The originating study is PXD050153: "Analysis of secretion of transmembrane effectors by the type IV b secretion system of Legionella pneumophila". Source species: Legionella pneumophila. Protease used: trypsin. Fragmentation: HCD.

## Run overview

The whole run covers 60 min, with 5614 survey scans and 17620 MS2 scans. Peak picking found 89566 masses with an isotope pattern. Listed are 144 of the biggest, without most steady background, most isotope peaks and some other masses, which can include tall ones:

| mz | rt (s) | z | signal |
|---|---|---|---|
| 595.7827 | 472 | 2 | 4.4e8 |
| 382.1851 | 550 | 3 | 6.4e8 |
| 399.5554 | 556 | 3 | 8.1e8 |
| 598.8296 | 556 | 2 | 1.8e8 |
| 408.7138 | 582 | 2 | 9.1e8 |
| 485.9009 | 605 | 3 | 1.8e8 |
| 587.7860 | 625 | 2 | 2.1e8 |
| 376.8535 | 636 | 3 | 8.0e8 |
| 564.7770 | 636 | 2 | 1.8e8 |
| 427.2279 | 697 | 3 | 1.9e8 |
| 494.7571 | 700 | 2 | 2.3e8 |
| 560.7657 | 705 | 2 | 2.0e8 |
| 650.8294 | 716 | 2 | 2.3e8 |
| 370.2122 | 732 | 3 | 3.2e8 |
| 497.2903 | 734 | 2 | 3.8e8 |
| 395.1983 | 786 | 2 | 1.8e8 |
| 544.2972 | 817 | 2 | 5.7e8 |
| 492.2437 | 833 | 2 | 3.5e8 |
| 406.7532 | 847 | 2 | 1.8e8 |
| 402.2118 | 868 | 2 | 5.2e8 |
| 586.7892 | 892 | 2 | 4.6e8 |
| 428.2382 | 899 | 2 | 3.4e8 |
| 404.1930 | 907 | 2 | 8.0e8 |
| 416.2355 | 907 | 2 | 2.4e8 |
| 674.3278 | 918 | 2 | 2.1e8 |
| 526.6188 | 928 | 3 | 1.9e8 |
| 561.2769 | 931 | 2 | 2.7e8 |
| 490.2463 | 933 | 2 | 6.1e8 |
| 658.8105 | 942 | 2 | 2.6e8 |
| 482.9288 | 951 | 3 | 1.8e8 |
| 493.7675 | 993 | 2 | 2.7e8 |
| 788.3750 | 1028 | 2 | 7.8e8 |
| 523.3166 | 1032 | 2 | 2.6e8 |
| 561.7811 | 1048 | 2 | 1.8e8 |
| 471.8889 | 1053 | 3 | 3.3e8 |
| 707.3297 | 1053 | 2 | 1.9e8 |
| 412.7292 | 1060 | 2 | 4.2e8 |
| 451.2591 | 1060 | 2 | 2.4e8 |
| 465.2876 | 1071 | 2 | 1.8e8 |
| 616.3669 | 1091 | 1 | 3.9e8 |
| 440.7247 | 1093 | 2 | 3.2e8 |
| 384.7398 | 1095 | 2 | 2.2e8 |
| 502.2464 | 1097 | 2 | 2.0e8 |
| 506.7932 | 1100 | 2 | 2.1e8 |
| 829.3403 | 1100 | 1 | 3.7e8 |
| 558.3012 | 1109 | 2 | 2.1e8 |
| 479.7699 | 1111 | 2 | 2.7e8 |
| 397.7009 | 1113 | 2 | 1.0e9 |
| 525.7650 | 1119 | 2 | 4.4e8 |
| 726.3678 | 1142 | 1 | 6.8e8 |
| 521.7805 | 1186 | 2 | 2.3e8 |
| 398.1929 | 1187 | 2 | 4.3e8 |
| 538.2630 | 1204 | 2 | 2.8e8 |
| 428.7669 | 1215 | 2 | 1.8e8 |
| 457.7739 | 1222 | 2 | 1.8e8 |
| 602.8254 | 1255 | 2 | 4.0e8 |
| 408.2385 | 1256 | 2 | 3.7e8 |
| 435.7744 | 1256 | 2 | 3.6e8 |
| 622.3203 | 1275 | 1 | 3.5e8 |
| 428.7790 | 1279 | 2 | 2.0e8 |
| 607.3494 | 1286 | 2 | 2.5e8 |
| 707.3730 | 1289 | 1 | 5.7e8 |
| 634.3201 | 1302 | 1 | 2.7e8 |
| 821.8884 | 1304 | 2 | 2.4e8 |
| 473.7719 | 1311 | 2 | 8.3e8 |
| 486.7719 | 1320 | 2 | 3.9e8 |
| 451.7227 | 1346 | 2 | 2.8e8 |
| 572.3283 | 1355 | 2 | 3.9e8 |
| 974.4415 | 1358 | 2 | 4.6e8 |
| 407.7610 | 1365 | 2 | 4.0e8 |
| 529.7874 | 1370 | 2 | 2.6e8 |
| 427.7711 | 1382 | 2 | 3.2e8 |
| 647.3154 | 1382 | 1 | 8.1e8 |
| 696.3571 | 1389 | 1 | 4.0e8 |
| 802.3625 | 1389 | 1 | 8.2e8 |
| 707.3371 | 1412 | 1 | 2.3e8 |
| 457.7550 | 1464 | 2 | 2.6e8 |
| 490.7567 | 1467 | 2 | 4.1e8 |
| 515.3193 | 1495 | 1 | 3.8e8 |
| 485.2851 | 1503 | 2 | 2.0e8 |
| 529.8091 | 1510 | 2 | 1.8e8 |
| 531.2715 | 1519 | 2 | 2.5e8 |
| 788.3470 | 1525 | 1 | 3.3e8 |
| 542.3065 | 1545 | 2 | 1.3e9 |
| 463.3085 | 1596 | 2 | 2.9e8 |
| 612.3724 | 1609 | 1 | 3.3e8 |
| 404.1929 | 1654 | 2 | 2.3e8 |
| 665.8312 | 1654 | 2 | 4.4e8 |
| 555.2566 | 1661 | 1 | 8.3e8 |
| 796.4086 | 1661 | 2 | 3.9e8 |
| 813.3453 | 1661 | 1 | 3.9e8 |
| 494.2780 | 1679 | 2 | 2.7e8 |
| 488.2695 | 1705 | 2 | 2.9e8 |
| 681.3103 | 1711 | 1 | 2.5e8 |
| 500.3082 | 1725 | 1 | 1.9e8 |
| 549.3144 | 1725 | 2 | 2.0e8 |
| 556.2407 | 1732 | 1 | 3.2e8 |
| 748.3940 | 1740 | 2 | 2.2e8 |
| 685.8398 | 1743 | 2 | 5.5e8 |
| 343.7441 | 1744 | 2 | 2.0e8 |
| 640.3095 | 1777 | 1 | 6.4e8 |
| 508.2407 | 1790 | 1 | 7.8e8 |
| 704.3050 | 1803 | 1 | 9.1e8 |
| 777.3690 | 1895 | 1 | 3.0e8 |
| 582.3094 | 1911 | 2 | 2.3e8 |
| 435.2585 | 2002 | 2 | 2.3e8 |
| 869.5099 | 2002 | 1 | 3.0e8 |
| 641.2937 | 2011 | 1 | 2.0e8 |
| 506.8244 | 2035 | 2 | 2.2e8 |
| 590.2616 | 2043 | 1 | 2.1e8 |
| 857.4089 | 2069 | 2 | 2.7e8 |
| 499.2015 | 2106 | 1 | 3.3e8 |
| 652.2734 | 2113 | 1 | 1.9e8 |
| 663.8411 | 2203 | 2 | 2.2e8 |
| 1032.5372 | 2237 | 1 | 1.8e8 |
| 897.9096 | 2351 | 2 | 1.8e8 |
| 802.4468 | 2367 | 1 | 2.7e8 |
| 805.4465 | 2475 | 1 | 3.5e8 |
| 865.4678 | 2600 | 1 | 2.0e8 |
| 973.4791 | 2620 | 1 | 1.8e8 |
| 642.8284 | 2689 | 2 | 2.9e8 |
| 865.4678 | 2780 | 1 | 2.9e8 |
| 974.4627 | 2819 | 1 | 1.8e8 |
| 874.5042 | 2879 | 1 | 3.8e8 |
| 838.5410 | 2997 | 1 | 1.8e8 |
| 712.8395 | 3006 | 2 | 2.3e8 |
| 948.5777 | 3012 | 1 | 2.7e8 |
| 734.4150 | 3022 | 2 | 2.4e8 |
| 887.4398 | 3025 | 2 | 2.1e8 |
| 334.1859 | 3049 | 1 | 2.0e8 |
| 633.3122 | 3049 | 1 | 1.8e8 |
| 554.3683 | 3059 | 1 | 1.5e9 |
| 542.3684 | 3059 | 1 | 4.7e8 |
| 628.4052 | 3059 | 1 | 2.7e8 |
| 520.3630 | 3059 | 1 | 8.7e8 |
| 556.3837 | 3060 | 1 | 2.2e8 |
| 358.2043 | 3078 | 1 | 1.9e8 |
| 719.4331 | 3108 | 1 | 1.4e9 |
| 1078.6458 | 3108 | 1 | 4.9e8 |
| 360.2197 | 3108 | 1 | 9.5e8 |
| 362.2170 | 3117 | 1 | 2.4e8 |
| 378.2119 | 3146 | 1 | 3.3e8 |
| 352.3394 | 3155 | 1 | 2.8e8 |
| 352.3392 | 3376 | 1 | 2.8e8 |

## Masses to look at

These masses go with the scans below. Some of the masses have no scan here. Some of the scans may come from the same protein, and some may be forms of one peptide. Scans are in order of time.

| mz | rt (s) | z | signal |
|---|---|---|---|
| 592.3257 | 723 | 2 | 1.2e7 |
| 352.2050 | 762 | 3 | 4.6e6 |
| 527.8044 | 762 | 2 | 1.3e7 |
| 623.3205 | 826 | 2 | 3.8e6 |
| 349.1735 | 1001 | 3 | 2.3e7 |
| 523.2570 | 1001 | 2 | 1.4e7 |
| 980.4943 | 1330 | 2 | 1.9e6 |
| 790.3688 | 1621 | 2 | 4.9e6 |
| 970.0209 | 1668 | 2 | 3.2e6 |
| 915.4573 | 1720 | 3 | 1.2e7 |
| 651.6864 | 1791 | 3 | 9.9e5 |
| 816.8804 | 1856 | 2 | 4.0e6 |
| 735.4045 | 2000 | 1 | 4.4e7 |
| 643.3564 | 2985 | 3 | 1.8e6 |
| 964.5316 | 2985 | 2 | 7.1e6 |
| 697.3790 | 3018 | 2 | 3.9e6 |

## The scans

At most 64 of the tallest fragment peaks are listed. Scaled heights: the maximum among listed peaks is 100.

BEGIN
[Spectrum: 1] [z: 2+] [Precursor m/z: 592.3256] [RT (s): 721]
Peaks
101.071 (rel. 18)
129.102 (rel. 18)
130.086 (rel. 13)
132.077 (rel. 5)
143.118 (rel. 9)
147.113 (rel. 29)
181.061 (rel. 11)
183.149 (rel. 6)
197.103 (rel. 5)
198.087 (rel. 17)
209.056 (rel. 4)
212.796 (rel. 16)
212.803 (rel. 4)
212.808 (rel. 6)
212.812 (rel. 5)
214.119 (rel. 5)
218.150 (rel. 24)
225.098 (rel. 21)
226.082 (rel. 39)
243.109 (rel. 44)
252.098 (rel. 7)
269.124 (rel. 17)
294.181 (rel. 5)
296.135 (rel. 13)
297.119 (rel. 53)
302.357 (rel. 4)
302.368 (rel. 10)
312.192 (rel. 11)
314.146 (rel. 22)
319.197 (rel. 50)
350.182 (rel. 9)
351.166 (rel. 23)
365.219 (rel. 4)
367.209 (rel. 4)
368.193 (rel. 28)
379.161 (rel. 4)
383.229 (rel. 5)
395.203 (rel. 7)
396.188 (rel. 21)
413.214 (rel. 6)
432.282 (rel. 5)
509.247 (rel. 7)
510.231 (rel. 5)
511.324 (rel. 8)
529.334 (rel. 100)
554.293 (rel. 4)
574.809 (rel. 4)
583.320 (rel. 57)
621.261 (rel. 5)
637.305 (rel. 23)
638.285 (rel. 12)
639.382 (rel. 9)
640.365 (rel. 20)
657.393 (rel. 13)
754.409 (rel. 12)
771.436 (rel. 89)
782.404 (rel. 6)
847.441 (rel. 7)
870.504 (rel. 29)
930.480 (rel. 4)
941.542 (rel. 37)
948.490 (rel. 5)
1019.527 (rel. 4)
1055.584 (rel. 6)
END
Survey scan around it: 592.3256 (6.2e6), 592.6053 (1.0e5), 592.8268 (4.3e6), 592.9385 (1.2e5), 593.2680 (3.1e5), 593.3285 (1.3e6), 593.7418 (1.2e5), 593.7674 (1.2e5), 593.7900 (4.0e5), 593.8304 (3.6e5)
Best match: QNAVNQPITAK
Match confidence: firm
Source protein: Penicillin-binding protein 1A (JBJ86_05290, A0AAN5T091)
Ion assignments: {"a1": 101.071, "y1-H2O": 129.102, "y1-NH3": 130.086, "y1": 147.113, "int(VN)": 214.119, "y2": 218.150, "b2-H2O": 225.098, "b2-NH3": 226.082, "b2": 243.109, "int(PIT-H2O)": 294.181, "b3-H2O": 296.135, "b3-NH3": 297.119, "int(PIT)": 312.192, "b3": 314.146, "y3": 319.197, "int(PITA)": 383.229, "b4-H2O": 395.203, "b4-NH3": 396.188, "b4": 413.214, "y4": 432.282, "b5-H2O": 509.247, "b5-NH3": 510.231, "y5-H2O": 511.324, "y5": 529.334, "parent-H2O²⁺": 583.320, "b6-H2O": 637.305, "b6-NH3": 638.285, "y6-H2O": 639.382, "y6-NH3": 640.365, "y6": 657.393, "y7-NH3": 754.409, "y7": 771.436, "b8-H2O": 847.441, "y8": 870.504, "y9": 941.542, "b9-H2O": 948.490, "b10-H2O": 1019.527, "y10": 1055.584}

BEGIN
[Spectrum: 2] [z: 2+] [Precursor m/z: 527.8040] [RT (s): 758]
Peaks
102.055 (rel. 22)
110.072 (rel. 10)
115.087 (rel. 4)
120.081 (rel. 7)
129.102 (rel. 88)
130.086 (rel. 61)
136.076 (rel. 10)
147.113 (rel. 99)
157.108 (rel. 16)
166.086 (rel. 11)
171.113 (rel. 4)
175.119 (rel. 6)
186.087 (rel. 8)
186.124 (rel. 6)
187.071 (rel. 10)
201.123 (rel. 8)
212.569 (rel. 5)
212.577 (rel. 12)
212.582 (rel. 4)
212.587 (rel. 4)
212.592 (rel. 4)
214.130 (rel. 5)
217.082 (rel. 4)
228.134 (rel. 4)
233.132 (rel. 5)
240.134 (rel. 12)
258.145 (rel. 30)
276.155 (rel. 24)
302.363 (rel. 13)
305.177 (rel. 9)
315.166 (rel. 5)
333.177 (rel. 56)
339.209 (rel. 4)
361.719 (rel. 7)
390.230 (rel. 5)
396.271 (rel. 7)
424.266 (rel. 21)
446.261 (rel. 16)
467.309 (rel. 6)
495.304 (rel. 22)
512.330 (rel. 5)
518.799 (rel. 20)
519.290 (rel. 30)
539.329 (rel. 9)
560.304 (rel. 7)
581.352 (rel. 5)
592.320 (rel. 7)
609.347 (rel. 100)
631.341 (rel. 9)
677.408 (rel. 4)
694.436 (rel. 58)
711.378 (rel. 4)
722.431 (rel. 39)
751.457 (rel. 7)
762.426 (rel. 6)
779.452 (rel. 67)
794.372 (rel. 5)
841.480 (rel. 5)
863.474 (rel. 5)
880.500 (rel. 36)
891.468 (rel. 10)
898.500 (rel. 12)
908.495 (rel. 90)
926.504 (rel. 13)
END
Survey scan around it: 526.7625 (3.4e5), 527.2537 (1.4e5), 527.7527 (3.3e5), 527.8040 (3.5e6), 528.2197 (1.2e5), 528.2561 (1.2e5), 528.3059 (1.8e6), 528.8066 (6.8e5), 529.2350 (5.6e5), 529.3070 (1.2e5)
Best match: RGPIANIGEK
Match confidence: firm
Source protein: Penicillin-binding protein 1A (JBJ86_05290, A0AAN5T091)
Ion assignments: {"imm(E)": 102.055, "y1-H2O": 129.102, "y1-NH3": 130.086, "y1": 147.113, "int(IG)": 171.113, "int(AN)": 186.087, "int(GE)": 187.071, "b2": 214.130, "int(NI)": 228.134, "y2-H2O": 258.145, "y2": 276.155, "b6²⁺": 305.177, "y3-H2O": 315.166, "y3": 333.177, "b7²⁺": 361.719, "b8²⁺": 390.230, "a4": 396.271, "b4": 424.266, "y4": 446.261, "a5": 467.309, "b5": 495.304, "parent-H2O²⁺": 518.799, "parent-NH3²⁺": 519.290, "y5": 560.304, "a6": 581.352, "b6-NH3": 592.320, "b6": 609.347, "y6": 631.341, "a7": 694.436, "b7": 722.431, "a8": 751.457, "b8-NH3": 762.426, "b8": 779.452, "y8": 841.480, "a9": 880.500, "b9-NH3": 891.468, "y9": 898.500, "b9": 908.495}

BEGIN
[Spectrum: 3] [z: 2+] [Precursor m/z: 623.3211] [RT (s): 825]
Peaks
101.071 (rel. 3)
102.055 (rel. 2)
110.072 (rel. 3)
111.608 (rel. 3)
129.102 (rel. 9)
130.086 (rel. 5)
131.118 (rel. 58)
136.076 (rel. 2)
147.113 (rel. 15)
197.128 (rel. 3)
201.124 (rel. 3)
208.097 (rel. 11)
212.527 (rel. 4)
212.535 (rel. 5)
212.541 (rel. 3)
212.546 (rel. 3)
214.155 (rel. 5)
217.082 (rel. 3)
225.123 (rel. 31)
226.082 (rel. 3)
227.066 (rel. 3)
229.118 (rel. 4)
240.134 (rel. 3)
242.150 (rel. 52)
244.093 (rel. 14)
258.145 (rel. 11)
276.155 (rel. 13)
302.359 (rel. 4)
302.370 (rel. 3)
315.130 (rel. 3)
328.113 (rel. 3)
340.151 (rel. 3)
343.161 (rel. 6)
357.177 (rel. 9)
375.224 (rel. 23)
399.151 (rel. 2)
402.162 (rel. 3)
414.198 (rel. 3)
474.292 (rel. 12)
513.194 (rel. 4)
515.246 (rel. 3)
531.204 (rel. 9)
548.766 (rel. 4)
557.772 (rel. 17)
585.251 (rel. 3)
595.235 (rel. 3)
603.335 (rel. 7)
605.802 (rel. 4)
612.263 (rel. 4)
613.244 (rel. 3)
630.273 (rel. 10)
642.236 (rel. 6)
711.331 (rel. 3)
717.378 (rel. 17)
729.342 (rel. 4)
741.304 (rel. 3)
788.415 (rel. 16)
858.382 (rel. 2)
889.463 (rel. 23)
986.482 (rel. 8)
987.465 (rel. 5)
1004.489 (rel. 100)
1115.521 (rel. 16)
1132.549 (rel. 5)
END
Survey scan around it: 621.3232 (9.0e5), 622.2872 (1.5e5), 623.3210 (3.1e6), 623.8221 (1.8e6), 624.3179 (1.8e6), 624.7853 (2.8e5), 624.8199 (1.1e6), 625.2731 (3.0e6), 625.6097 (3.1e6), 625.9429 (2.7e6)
Best match: LQN(+0.98)TANEVVEK
Match confidence: firm
Source protein: Penicillin-binding protein 1A (JBJ86_05290, A0AAN5T091)
Ion assignments: {"imm(Q)": 101.071, "imm(E)": 102.055, "y1-H2O": 129.102, "y1-NH3": 130.086, "y1": 147.113, "int(EV-CO)": 201.124, "a2": 214.155, "int(N(+0.98)T)": 217.082, "b2-NH3": 225.123, "int(EV)": 229.118, "b2": 242.150, "int(QN(+0.98))": 244.093, "y2-H2O": 258.145, "y2": 276.155, "int(ANE)": 315.130, "b3-NH3": 340.151, "int(NEV)": 343.161, "b3": 357.177, "y3": 375.224, "int(N(+0.98)TAN)": 402.162, "int(ANEV)": 414.198, "y4": 474.292, "y10-H2O²⁺": 557.772, "y5": 603.335, "y6": 717.378, "y7": 788.415, "y8": 889.463, "y9-H2O": 986.482, "y9-NH3": 987.465, "y9": 1004.489, "y10-NH3": 1115.521, "y10": 1132.549}

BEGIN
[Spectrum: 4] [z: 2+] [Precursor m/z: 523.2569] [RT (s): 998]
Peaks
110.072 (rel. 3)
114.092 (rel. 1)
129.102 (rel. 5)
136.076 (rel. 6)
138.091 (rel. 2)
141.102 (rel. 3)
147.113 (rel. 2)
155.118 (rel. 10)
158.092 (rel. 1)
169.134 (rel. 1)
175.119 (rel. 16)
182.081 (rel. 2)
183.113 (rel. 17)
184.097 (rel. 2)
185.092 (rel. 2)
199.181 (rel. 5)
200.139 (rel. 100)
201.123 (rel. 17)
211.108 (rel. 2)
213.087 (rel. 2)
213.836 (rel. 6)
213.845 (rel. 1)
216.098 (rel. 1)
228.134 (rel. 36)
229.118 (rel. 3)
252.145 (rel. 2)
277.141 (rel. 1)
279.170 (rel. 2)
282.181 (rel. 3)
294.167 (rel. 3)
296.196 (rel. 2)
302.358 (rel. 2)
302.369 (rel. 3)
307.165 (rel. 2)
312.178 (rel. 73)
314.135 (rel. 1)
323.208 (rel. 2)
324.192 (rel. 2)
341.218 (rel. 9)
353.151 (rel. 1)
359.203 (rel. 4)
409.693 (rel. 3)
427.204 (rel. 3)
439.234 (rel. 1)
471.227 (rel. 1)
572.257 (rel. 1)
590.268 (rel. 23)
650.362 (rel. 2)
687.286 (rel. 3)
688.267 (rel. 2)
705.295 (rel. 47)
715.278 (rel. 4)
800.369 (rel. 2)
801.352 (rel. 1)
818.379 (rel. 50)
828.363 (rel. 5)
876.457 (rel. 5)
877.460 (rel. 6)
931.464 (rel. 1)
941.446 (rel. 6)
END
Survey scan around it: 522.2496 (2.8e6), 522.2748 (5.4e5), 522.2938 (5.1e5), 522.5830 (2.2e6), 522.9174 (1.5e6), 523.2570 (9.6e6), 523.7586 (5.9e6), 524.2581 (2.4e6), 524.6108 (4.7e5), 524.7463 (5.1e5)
Best match: NLIDYDHR
Match confidence: firm
Source protein: Penicillin-binding protein 1A (JBJ86_05290, A0AAN5T091)
Ion assignments: {"imm(H)": 110.072, "imm(Y)": 136.076, "y1-NH3": 158.092, "y1": 175.119, "a2": 200.139, "int(ID-CO)": 201.123, "b2-NH3": 211.108, "b2": 228.134, "int(ID)": 229.118, "y2-H2O": 294.167, "y2": 312.178, "b3-H2O": 323.208, "b3-NH3": 324.192, "b3": 341.218, "y5²⁺": 353.151, "y6²⁺": 409.693, "y3": 427.204, "y4-H2O": 572.257, "y4": 590.268, "y5-H2O": 687.286, "y5-NH3": 688.267, "y5": 705.295, "y6-H2O": 800.369, "y6-NH3": 801.352, "y6": 818.379, "y7": 931.464}

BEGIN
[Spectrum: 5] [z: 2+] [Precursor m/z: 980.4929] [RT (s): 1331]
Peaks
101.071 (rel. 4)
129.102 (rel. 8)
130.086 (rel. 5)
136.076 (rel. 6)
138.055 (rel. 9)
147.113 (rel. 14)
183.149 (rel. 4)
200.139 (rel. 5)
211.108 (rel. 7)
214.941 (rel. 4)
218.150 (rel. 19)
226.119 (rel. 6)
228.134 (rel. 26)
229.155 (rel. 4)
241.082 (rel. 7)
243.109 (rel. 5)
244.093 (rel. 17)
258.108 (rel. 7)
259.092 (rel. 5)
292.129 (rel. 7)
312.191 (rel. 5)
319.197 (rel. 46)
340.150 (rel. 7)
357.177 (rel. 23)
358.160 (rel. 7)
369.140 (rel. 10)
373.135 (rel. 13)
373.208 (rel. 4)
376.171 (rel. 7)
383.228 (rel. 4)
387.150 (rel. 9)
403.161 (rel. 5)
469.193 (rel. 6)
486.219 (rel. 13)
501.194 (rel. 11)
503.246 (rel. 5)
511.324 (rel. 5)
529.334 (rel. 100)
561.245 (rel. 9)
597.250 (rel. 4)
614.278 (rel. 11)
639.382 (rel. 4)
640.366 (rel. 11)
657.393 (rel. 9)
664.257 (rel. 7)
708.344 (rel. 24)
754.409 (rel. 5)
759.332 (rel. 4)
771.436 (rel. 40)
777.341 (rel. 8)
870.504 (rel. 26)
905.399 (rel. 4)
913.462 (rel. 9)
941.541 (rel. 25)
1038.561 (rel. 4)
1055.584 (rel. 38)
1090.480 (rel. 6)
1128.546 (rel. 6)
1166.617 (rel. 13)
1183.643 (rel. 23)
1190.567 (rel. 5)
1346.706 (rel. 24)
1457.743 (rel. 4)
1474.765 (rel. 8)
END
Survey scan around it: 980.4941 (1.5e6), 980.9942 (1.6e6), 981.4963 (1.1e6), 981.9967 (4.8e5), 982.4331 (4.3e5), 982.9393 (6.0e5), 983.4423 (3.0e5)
Against scan 1, this peptide measures about 776.33 Da heavier. Recurring here: scan 1's y2, y3, y5, y6, y7, y8, y9 and y10. Moved by the same mass: scan 1's b3 to 1090.480 (b9 here).
Best match: INEEQYQNAVNQPITAK
Match confidence: firm
Source protein: Penicillin-binding protein 1A (JBJ86_05290, A0AAN5T091)
Ion assignments: {"imm(Q)": 101.071, "y1-H2O": 129.102, "y1-NH3": 130.086, "imm(Y)": 136.076, "y1": 147.113, "a2": 200.139, "b2-NH3": 211.108, "y2": 218.150, "int(QP)": 226.119, "b2": 228.134, "int(EE-H2O)": 241.082, "int(QN)": 243.109, "int(NE)": 244.093, "int(EQ)": 258.108, "int(EE)": 259.092, "int(QY)": 292.129, "int(PIT)": 312.191, "y3": 319.197, "b3-NH3": 340.150, "b3": 357.177, "int(EEQ-H2O)": 369.140, "int(NEE)": 373.135, "int(PITA)": 383.228, "int(EEQ)": 387.150, "b4-NH3": 469.193, "b4": 486.219, "int(NEEQ)": 501.194, "y5-H2O": 511.324, "y5": 529.334, "b5-NH3": 597.250, "b5": 614.278, "y6-H2O": 639.382, "y6-NH3": 640.366, "y6": 657.393, "y7-NH3": 754.409, "b6-H2O": 759.332, "y7": 771.436, "b6": 777.341, "y8": 870.504, "b7": 905.399, "y9": 941.541, "y10-NH3": 1038.561, "y10": 1055.584, "b9": 1090.480, "y11-NH3": 1166.617, "y11": 1183.643, "y12": 1346.706, "y13-NH3": 1457.743, "y13": 1474.765}

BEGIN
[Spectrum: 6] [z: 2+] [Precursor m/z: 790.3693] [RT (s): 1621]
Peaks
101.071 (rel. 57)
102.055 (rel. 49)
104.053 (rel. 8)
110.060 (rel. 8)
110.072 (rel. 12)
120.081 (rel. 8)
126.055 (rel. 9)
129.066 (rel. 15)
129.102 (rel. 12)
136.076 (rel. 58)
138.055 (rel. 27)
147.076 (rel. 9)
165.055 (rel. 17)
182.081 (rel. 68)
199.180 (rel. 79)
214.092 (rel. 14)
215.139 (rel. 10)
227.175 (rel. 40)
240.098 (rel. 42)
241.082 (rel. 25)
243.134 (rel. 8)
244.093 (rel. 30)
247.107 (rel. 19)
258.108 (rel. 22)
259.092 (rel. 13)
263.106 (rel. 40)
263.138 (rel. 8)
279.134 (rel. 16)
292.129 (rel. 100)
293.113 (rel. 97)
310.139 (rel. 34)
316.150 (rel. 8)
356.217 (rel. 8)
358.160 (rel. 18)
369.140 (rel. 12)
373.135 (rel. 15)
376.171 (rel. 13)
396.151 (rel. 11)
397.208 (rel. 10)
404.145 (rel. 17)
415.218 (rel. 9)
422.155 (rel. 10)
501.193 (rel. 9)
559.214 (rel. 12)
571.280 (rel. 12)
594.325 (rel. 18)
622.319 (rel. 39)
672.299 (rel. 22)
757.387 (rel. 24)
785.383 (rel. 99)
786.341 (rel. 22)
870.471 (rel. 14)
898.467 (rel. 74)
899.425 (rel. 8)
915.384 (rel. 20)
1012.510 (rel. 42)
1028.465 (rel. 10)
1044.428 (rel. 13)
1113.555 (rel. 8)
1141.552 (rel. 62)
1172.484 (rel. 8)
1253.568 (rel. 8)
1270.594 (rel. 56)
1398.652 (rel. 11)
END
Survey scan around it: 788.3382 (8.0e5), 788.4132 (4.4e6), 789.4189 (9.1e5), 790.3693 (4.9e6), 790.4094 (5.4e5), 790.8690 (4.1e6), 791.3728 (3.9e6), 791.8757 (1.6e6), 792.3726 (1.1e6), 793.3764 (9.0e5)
Best match: LLEEHYINEEQY
Match confidence: firm
Source protein: Penicillin-binding protein 1A (JBJ86_05290, A0AAN5T091)
Ion assignments: {"imm(Q)": 101.071, "imm(E)": 102.055, "imm(H)": 110.072, "imm(Y)": 136.076, "y1": 182.081, "a2": 199.180, "int(LE-CO)": 215.139, "b2": 227.175, "int(EQ-H2O)": 240.098, "int(EE-H2O)": 241.082, "int(LE)": 243.134, "int(NE)": 244.093, "int(EQ)": 258.108, "int(EE)": 259.092, "y2-H2O": 292.129, "y2-NH3": 293.113, "y2": 310.139, "b3": 356.217, "int(NEE)": 373.135, "int(EEH)": 396.151, "y3-NH3": 422.155, "int(NEEQ)": 501.193, "int(EEHY)": 559.214, "b9²⁺": 571.280, "a5": 594.325, "b5": 622.319, "a6": 757.387, "b6": 785.383, "a7": 870.471, "b7": 898.467, "b8": 1012.510, "a9": 1113.555, "b9": 1141.552, "b10-NH3": 1253.568, "b10": 1270.594, "b11": 1398.652}

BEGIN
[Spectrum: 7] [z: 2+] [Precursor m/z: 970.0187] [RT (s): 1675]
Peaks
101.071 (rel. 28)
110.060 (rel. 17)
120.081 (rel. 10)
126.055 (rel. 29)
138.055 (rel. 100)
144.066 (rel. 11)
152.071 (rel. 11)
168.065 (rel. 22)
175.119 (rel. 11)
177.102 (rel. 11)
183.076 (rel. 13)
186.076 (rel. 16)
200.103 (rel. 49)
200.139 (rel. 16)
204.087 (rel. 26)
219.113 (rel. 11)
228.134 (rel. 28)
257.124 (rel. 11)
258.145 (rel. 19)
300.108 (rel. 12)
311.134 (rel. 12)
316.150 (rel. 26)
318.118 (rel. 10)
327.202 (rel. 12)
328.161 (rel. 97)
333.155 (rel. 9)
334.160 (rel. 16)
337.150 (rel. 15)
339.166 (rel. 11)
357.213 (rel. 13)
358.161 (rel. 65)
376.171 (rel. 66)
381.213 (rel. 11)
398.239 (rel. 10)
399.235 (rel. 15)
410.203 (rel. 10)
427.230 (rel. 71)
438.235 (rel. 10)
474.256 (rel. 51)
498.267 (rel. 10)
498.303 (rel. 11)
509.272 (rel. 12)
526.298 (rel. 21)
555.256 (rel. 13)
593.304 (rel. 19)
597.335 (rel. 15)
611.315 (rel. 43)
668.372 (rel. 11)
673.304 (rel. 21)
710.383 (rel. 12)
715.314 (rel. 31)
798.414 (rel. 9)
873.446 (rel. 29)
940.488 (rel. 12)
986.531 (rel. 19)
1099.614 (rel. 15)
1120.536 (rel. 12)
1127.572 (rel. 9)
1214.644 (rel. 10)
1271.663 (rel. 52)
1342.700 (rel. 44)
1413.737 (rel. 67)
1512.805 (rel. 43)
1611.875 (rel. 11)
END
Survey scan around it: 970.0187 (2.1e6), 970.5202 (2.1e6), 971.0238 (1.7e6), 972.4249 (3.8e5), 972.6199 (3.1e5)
Best match: AQQVVAAGDIIYVHPTEK
Match confidence: firm
Source protein: Penicillin-binding protein 1A (JBJ86_05290, A0AAN5T091)
Ion assignments: {"imm(Q)": 101.071, "b2-NH3": 183.076, "b2": 200.103, "int(QV-CO)": 200.139, "int(QV)": 228.134, "int(QQ)": 257.124, "y2-H2O": 258.145, "b3-NH3": 311.134, "int(QVV)": 327.202, "b3": 328.161, "int(QVVA)": 398.239, "a4": 399.235, "b4-NH3": 410.203, "b4": 427.230, "y4": 474.256, "a5": 498.303, "b5-NH3": 509.272, "b5": 526.298, "y5-H2O": 593.304, "b6": 597.335, "y5": 611.315, "b7": 668.372, "y6": 710.383, "y7": 873.446, "y8": 986.531, "y9": 1099.614, "y10": 1214.644, "y11": 1271.663, "y12": 1342.700, "y13": 1413.737, "y14": 1512.805, "y15": 1611.875}

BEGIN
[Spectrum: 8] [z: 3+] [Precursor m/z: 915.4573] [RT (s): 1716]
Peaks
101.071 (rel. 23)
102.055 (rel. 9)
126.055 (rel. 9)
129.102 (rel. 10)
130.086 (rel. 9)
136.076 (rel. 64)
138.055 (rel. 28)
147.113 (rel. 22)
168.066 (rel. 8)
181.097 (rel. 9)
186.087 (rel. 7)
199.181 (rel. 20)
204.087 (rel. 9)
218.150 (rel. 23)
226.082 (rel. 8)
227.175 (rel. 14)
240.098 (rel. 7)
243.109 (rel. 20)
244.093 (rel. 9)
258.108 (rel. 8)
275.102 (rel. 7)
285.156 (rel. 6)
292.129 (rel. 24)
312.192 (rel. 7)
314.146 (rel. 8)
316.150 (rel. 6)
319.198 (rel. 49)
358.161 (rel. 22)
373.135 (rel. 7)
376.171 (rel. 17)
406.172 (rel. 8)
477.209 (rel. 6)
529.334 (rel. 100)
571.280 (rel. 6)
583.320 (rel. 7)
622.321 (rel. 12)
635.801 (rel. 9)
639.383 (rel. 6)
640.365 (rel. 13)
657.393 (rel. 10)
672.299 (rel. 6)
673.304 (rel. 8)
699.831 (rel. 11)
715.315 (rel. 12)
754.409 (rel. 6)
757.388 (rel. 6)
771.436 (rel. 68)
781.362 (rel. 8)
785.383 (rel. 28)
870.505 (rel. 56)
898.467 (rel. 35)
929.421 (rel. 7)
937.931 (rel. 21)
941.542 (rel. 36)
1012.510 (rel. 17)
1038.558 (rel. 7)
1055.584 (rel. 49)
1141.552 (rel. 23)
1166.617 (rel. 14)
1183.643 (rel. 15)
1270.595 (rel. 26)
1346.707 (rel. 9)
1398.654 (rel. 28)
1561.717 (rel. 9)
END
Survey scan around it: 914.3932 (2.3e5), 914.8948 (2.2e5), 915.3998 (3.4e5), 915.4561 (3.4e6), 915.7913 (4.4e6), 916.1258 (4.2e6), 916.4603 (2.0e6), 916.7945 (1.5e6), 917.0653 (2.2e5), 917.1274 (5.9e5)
Relative to scan 5, the neutral mass is about 784.38 Da heavier. Recurring here: that scan's y5, y6, y7, y8, y9, y10, y11 and y12. Shifted by that mass: that scan's b2 to 1012.510 (b8 here), b3 to 1141.552 (b9 here), b4 to 1270.595 (b10 here), b5 to 1398.654 (b11 here), b6 to 1561.717 (b12 here).
Best match: LLEEHYINEEQYQNAVNQPITAK
Match confidence: firm
Source protein: Penicillin-binding protein 1A (JBJ86_05290, A0AAN5T091)
Ion assignments: {"imm(Q)": 101.071, "imm(E)": 102.055, "y1-H2O": 129.102, "y1-NH3": 130.086, "imm(Y)": 136.076, "y1": 147.113, "int(NA)": 186.087, "a2": 199.181, "y2": 218.150, "int(NE-H2O)": 226.082, "b2": 227.175, "int(EQ-H2O)": 240.098, "int(QN)": 243.109, "int(NE)": 244.093, "int(EQ)": 258.108, "int(NAV)": 285.156, "int(QY)": 292.129, "int(PIT)": 312.192, "int(QNA)": 314.146, "y3": 319.198, "int(NEE)": 373.135, "int(YQN)": 406.172, "int(YQNA)": 477.209, "y5": 529.334, "b9²⁺": 571.280, "y11-H2O²⁺": 583.320, "b5": 622.321, "b10²⁺": 635.801, "y6-H2O": 639.383, "y6-NH3": 640.365, "y6": 657.393, "b11²⁺": 699.831, "y7-NH3": 754.409, "a6": 757.388, "y7": 771.436, "b12²⁺": 781.362, "b6": 785.383, "y8": 870.505, "b7": 898.467, "b15-NH3²⁺": 929.421, "b15²⁺": 937.931, "y9": 941.542, "b8": 1012.510, "y10-NH3": 1038.558, "y10": 1055.584, "b9": 1141.552, "y11-NH3": 1166.617, "y11": 1183.643, "b10": 1270.595, "y12": 1346.707, "b11": 1398.654, "b12": 1561.717}

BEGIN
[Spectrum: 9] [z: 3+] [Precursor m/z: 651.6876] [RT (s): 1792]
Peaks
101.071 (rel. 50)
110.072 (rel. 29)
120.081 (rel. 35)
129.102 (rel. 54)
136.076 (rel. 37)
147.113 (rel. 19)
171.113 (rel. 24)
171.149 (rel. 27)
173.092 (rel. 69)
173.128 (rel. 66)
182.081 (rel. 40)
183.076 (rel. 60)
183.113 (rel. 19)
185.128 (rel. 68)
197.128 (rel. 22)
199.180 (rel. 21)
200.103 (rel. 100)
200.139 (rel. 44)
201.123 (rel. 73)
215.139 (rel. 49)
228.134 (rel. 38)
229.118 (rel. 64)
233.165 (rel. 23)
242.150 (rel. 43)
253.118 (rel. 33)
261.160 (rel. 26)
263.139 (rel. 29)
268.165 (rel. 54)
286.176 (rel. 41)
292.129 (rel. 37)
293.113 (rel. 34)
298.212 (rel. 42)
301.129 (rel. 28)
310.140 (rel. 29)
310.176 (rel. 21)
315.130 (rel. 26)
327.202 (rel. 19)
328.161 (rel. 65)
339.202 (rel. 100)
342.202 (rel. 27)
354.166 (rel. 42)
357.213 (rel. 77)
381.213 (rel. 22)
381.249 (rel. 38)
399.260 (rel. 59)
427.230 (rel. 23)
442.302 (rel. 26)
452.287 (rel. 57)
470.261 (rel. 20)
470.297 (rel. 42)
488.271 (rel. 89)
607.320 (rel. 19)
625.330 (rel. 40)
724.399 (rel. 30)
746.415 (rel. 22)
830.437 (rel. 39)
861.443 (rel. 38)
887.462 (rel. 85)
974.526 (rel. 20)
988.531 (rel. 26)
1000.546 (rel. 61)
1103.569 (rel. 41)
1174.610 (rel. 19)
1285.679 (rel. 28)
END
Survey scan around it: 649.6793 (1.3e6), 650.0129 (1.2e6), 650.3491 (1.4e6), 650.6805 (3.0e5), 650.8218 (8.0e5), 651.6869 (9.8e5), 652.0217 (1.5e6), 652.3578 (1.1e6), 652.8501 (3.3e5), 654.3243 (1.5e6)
Compared with scan 7, the neutral mass is about 14.02 Da heavier. Recurring here: that scan's b2, b3 and b4. Moved by the same mass: scan 7's y4 to 488.271, y5 to 625.330, y6 to 724.399, y7 to 887.462, y8 to 1000.546.
Best match: AQQVVAAGDIIYVHPTE(+14.02)K
Match confidence: good
Source protein: Penicillin-binding protein 1A (JBJ86_05290, A0AAN5T091)
Ion assignments: {"imm(Q)": 101.071, "imm(H)": 110.072, "y1-H2O": 129.102, "imm(Y)": 136.076, "y1": 147.113, "b2-NH3": 183.076, "b2": 200.103, "int(VAA)": 242.150, "int(AAGD)": 315.130, "int(QVV)": 327.202, "b3": 328.161, "int(DII)": 342.202, "b4": 427.230, "y4-H2O": 470.261, "y4": 488.271, "y5-H2O": 607.320, "y5": 625.330, "y6": 724.399, "y7": 887.462, "y8": 1000.546, "y11": 1285.679}

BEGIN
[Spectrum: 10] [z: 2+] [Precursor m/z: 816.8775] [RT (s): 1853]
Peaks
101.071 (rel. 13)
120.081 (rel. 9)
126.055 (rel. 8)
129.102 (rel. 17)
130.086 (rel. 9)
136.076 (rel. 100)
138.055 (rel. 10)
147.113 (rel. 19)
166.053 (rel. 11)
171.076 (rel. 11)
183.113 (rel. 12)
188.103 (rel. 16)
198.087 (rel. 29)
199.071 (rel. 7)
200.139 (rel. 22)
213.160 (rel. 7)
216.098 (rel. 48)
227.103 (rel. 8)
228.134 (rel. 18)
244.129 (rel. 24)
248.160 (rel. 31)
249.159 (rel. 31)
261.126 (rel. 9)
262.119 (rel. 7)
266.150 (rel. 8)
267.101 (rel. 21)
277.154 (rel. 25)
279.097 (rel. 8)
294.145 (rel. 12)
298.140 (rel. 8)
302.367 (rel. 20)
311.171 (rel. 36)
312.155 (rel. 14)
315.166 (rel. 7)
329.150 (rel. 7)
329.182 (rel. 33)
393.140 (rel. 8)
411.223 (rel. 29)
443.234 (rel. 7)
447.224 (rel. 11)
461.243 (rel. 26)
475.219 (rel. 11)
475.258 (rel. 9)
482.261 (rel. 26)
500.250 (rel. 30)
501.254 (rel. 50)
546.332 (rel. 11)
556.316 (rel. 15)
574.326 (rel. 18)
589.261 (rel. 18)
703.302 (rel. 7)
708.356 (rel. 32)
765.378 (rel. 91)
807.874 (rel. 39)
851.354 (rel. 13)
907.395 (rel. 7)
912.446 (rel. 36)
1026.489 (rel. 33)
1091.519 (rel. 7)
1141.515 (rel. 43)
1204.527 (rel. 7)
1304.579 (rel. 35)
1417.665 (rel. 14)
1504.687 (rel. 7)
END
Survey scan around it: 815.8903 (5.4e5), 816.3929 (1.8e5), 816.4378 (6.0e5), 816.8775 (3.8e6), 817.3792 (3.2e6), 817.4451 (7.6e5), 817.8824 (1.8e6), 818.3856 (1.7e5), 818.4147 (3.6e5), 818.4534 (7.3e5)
Best match: QSLYDNFGPEAYTK
Match confidence: firm
Source protein: Penicillin-binding protein 1A (JBJ86_05290, A0AAN5T091)
Ion assignments: {"a1": 101.071, "imm(F)": 120.081, "y1-H2O": 129.102, "y1-NH3": 130.086, "imm(Y)": 136.076, "y1": 147.113, "a2": 188.103, "b2-H2O": 198.087, "b2-NH3": 199.071, "b2": 216.098, "int(PE)": 227.103, "y2": 248.160, "int(LY-CO)": 249.159, "int(NF)": 262.119, "int(LY)": 277.154, "int(YD)": 279.097, "int(PEA)": 298.140, "b3-H2O": 311.171, "b3-NH3": 312.155, "b3": 329.182, "int(YDN)": 393.140, "y3": 411.223, "b4-NH3": 475.219, "y4": 482.261, "b5-H2O": 589.261, "b6-H2O": 703.302, "y6": 708.356, "y7": 765.378, "parent-H2O²⁺": 807.874, "b7-NH3": 851.354, "b8-H2O": 907.395, "y8": 912.446, "y9": 1026.489, "y10": 1141.515, "b11-H2O": 1204.527, "y11": 1304.579, "y12": 1417.665, "y13": 1504.687}

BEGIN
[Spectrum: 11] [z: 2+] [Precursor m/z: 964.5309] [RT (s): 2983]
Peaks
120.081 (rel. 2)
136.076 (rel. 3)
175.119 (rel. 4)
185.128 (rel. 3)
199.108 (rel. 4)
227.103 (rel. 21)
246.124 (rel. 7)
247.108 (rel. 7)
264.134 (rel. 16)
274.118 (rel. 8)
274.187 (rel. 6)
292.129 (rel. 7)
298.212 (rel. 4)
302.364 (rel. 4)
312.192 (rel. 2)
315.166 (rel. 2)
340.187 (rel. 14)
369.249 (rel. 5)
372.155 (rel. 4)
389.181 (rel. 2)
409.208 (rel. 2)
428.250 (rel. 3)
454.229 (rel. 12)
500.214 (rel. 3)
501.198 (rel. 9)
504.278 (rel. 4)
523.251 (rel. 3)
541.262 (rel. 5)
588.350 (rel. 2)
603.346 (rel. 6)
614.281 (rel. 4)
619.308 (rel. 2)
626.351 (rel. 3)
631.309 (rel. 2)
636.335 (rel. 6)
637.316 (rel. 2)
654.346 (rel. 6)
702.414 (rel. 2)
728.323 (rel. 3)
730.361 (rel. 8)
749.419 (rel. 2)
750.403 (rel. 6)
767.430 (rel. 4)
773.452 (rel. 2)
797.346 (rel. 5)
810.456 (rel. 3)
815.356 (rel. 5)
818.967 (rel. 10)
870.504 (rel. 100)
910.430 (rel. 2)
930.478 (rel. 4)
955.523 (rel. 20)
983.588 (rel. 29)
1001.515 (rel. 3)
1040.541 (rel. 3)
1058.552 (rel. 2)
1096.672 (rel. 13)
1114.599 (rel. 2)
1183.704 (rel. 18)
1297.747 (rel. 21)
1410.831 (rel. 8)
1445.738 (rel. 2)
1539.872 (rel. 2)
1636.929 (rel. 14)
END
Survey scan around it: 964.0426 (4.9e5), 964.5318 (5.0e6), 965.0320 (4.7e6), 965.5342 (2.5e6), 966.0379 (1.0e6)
Best match: QYPELNSLIPAVVTEVR
Match confidence: firm
Source protein: Penicillin-binding protein 1A (JBJ86_05290, A0AAN5T091)
Ion assignments: {"imm(Y)": 136.076, "y1": 175.119, "int(PE-CO)": 199.108, "int(PE)": 227.103, "a2": 264.134, "b2-H2O": 274.118, "y2": 274.187, "b2": 292.129, "int(LNS)": 315.166, "int(PEL)": 340.187, "b3-NH3": 372.155, "b3": 389.181, "int(LNSL)": 428.250, "int(PELN)": 454.229, "b4-H2O": 500.214, "b4-NH3": 501.198, "y4": 504.278, "int(PELNS)": 541.262, "y5": 603.346, "b5-NH3": 614.281, "b5": 631.309, "int(PELNSL)": 654.346, "y6": 702.414, "b6-NH3": 728.323, "y7": 773.452, "y15-NH3²⁺": 810.456, "b7-NH3": 815.356, "y15²⁺": 818.967, "y8": 870.504, "parent-H2O²⁺": 955.523, "y9": 983.588, "b9-H2O": 1040.541, "b9": 1058.552, "y10": 1096.672, "y11": 1183.704, "y12": 1297.747, "y13": 1410.831, "y14": 1539.872, "y15": 1636.929}

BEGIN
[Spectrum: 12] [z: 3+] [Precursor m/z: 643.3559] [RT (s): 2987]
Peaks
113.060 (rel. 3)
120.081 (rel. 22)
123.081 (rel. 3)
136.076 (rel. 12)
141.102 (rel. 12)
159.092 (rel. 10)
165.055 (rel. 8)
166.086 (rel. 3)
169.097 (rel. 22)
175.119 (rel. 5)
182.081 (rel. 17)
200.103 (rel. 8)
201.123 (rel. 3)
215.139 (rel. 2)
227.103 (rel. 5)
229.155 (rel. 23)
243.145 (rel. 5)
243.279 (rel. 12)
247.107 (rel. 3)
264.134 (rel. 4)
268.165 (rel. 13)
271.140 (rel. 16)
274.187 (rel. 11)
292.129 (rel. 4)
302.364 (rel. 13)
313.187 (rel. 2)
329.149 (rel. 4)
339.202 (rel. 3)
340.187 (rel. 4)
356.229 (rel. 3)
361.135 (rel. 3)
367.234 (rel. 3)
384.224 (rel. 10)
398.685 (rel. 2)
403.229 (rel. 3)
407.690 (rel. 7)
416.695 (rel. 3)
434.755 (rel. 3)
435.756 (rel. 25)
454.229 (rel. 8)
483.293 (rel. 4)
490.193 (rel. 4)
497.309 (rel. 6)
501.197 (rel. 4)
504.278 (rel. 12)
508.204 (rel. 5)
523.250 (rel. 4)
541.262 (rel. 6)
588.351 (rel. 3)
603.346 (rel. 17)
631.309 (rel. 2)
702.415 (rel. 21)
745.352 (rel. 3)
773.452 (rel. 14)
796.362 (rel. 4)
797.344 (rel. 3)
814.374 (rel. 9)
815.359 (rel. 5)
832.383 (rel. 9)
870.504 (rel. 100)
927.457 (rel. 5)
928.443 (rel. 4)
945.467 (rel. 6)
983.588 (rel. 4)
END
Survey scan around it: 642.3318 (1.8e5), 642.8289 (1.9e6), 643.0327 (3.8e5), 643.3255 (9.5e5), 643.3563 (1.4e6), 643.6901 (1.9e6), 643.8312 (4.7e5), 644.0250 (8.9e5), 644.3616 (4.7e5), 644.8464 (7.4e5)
The same neutral mass as scan 11, at another charge and at about the same time. The peaks in common include scan 11's y1, y2, y4, y5, y6, y7, y8 and y9.
Best match: QYPELNSLIPAVVTEVR
Match confidence: firm
Source protein: Penicillin-binding protein 1A (JBJ86_05290, A0AAN5T091)
Ion assignments: {"imm(Y)": 136.076, "int(PA-CO)": 141.102, "int(PA)": 169.097, "y1": 175.119, "int(SL)": 201.123, "int(PE)": 227.103, "a2": 264.134, "int(PAV)": 268.165, "y2": 274.187, "b2": 292.129, "int(PEL)": 340.187, "int(PAVV)": 367.234, "y3": 403.229, "y8²⁺": 435.756, "int(PELN)": 454.229, "y9-H2O²⁺": 483.293, "b4-NH3": 501.197, "y4": 504.278, "int(PELNS)": 541.262, "y5": 603.346, "b5": 631.309, "y6": 702.415, "b6": 745.352, "y7": 773.452, "b7-H2O": 814.374, "b7-NH3": 815.359, "b7": 832.383, "y8": 870.504, "b8-H2O": 927.457, "b8-NH3": 928.443, "b8": 945.467, "y9": 983.588}

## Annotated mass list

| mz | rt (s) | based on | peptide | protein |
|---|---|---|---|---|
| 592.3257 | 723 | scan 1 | QNAVNQPITAK | Penicillin-binding protein 1A (A0AAN5T091) |
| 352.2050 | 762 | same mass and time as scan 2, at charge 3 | RGPIANIGEK | Penicillin-binding protein 1A (A0AAN5T091) |
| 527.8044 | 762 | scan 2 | RGPIANIGEK | Penicillin-binding protein 1A (A0AAN5T091) |
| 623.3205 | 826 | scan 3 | LQN(+0.98)TANEVVEK | Penicillin-binding protein 1A (A0AAN5T091) |
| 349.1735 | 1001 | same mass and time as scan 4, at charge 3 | NLIDYDHR | Penicillin-binding protein 1A (A0AAN5T091) |
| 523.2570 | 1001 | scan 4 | NLIDYDHR | Penicillin-binding protein 1A (A0AAN5T091) |
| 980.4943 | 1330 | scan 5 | INEEQYQNAVNQPITAK | Penicillin-binding protein 1A (A0AAN5T091) |
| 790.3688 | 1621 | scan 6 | LLEEHYINEEQY | Penicillin-binding protein 1A (A0AAN5T091) |
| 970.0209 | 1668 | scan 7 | AQQVVAAGDIIYVHPTEK | Penicillin-binding protein 1A (A0AAN5T091) |
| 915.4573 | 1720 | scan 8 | LLEEHYINEEQYQNAVNQPITAK | Penicillin-binding protein 1A (A0AAN5T091) |
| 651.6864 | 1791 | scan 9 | AQQVVAAGDIIYVHPTE(+14.02)K | Penicillin-binding protein 1A (A0AAN5T091) |
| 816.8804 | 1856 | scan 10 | QSLYDNFGPEAYTK | Penicillin-binding protein 1A (A0AAN5T091) |
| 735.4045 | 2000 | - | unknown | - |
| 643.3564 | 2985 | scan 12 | QYPELNSLIPAVVTEVR | Penicillin-binding protein 1A (A0AAN5T091) |
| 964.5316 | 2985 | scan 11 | QYPELNSLIPAVVTEVR | Penicillin-binding protein 1A (A0AAN5T091) |
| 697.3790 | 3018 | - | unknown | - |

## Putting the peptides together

- Scans 1, 2, 3, 4, 5, 6, 7, 8, 9, 10, 11 and 12: 10 peptides of Penicillin-binding protein 1A (JBJ86_05290, A0AAN5T091). These scans cover residues 233-255, 274-287, 299-317, 321-330, 344-360 and 401-418 of its 794 residues.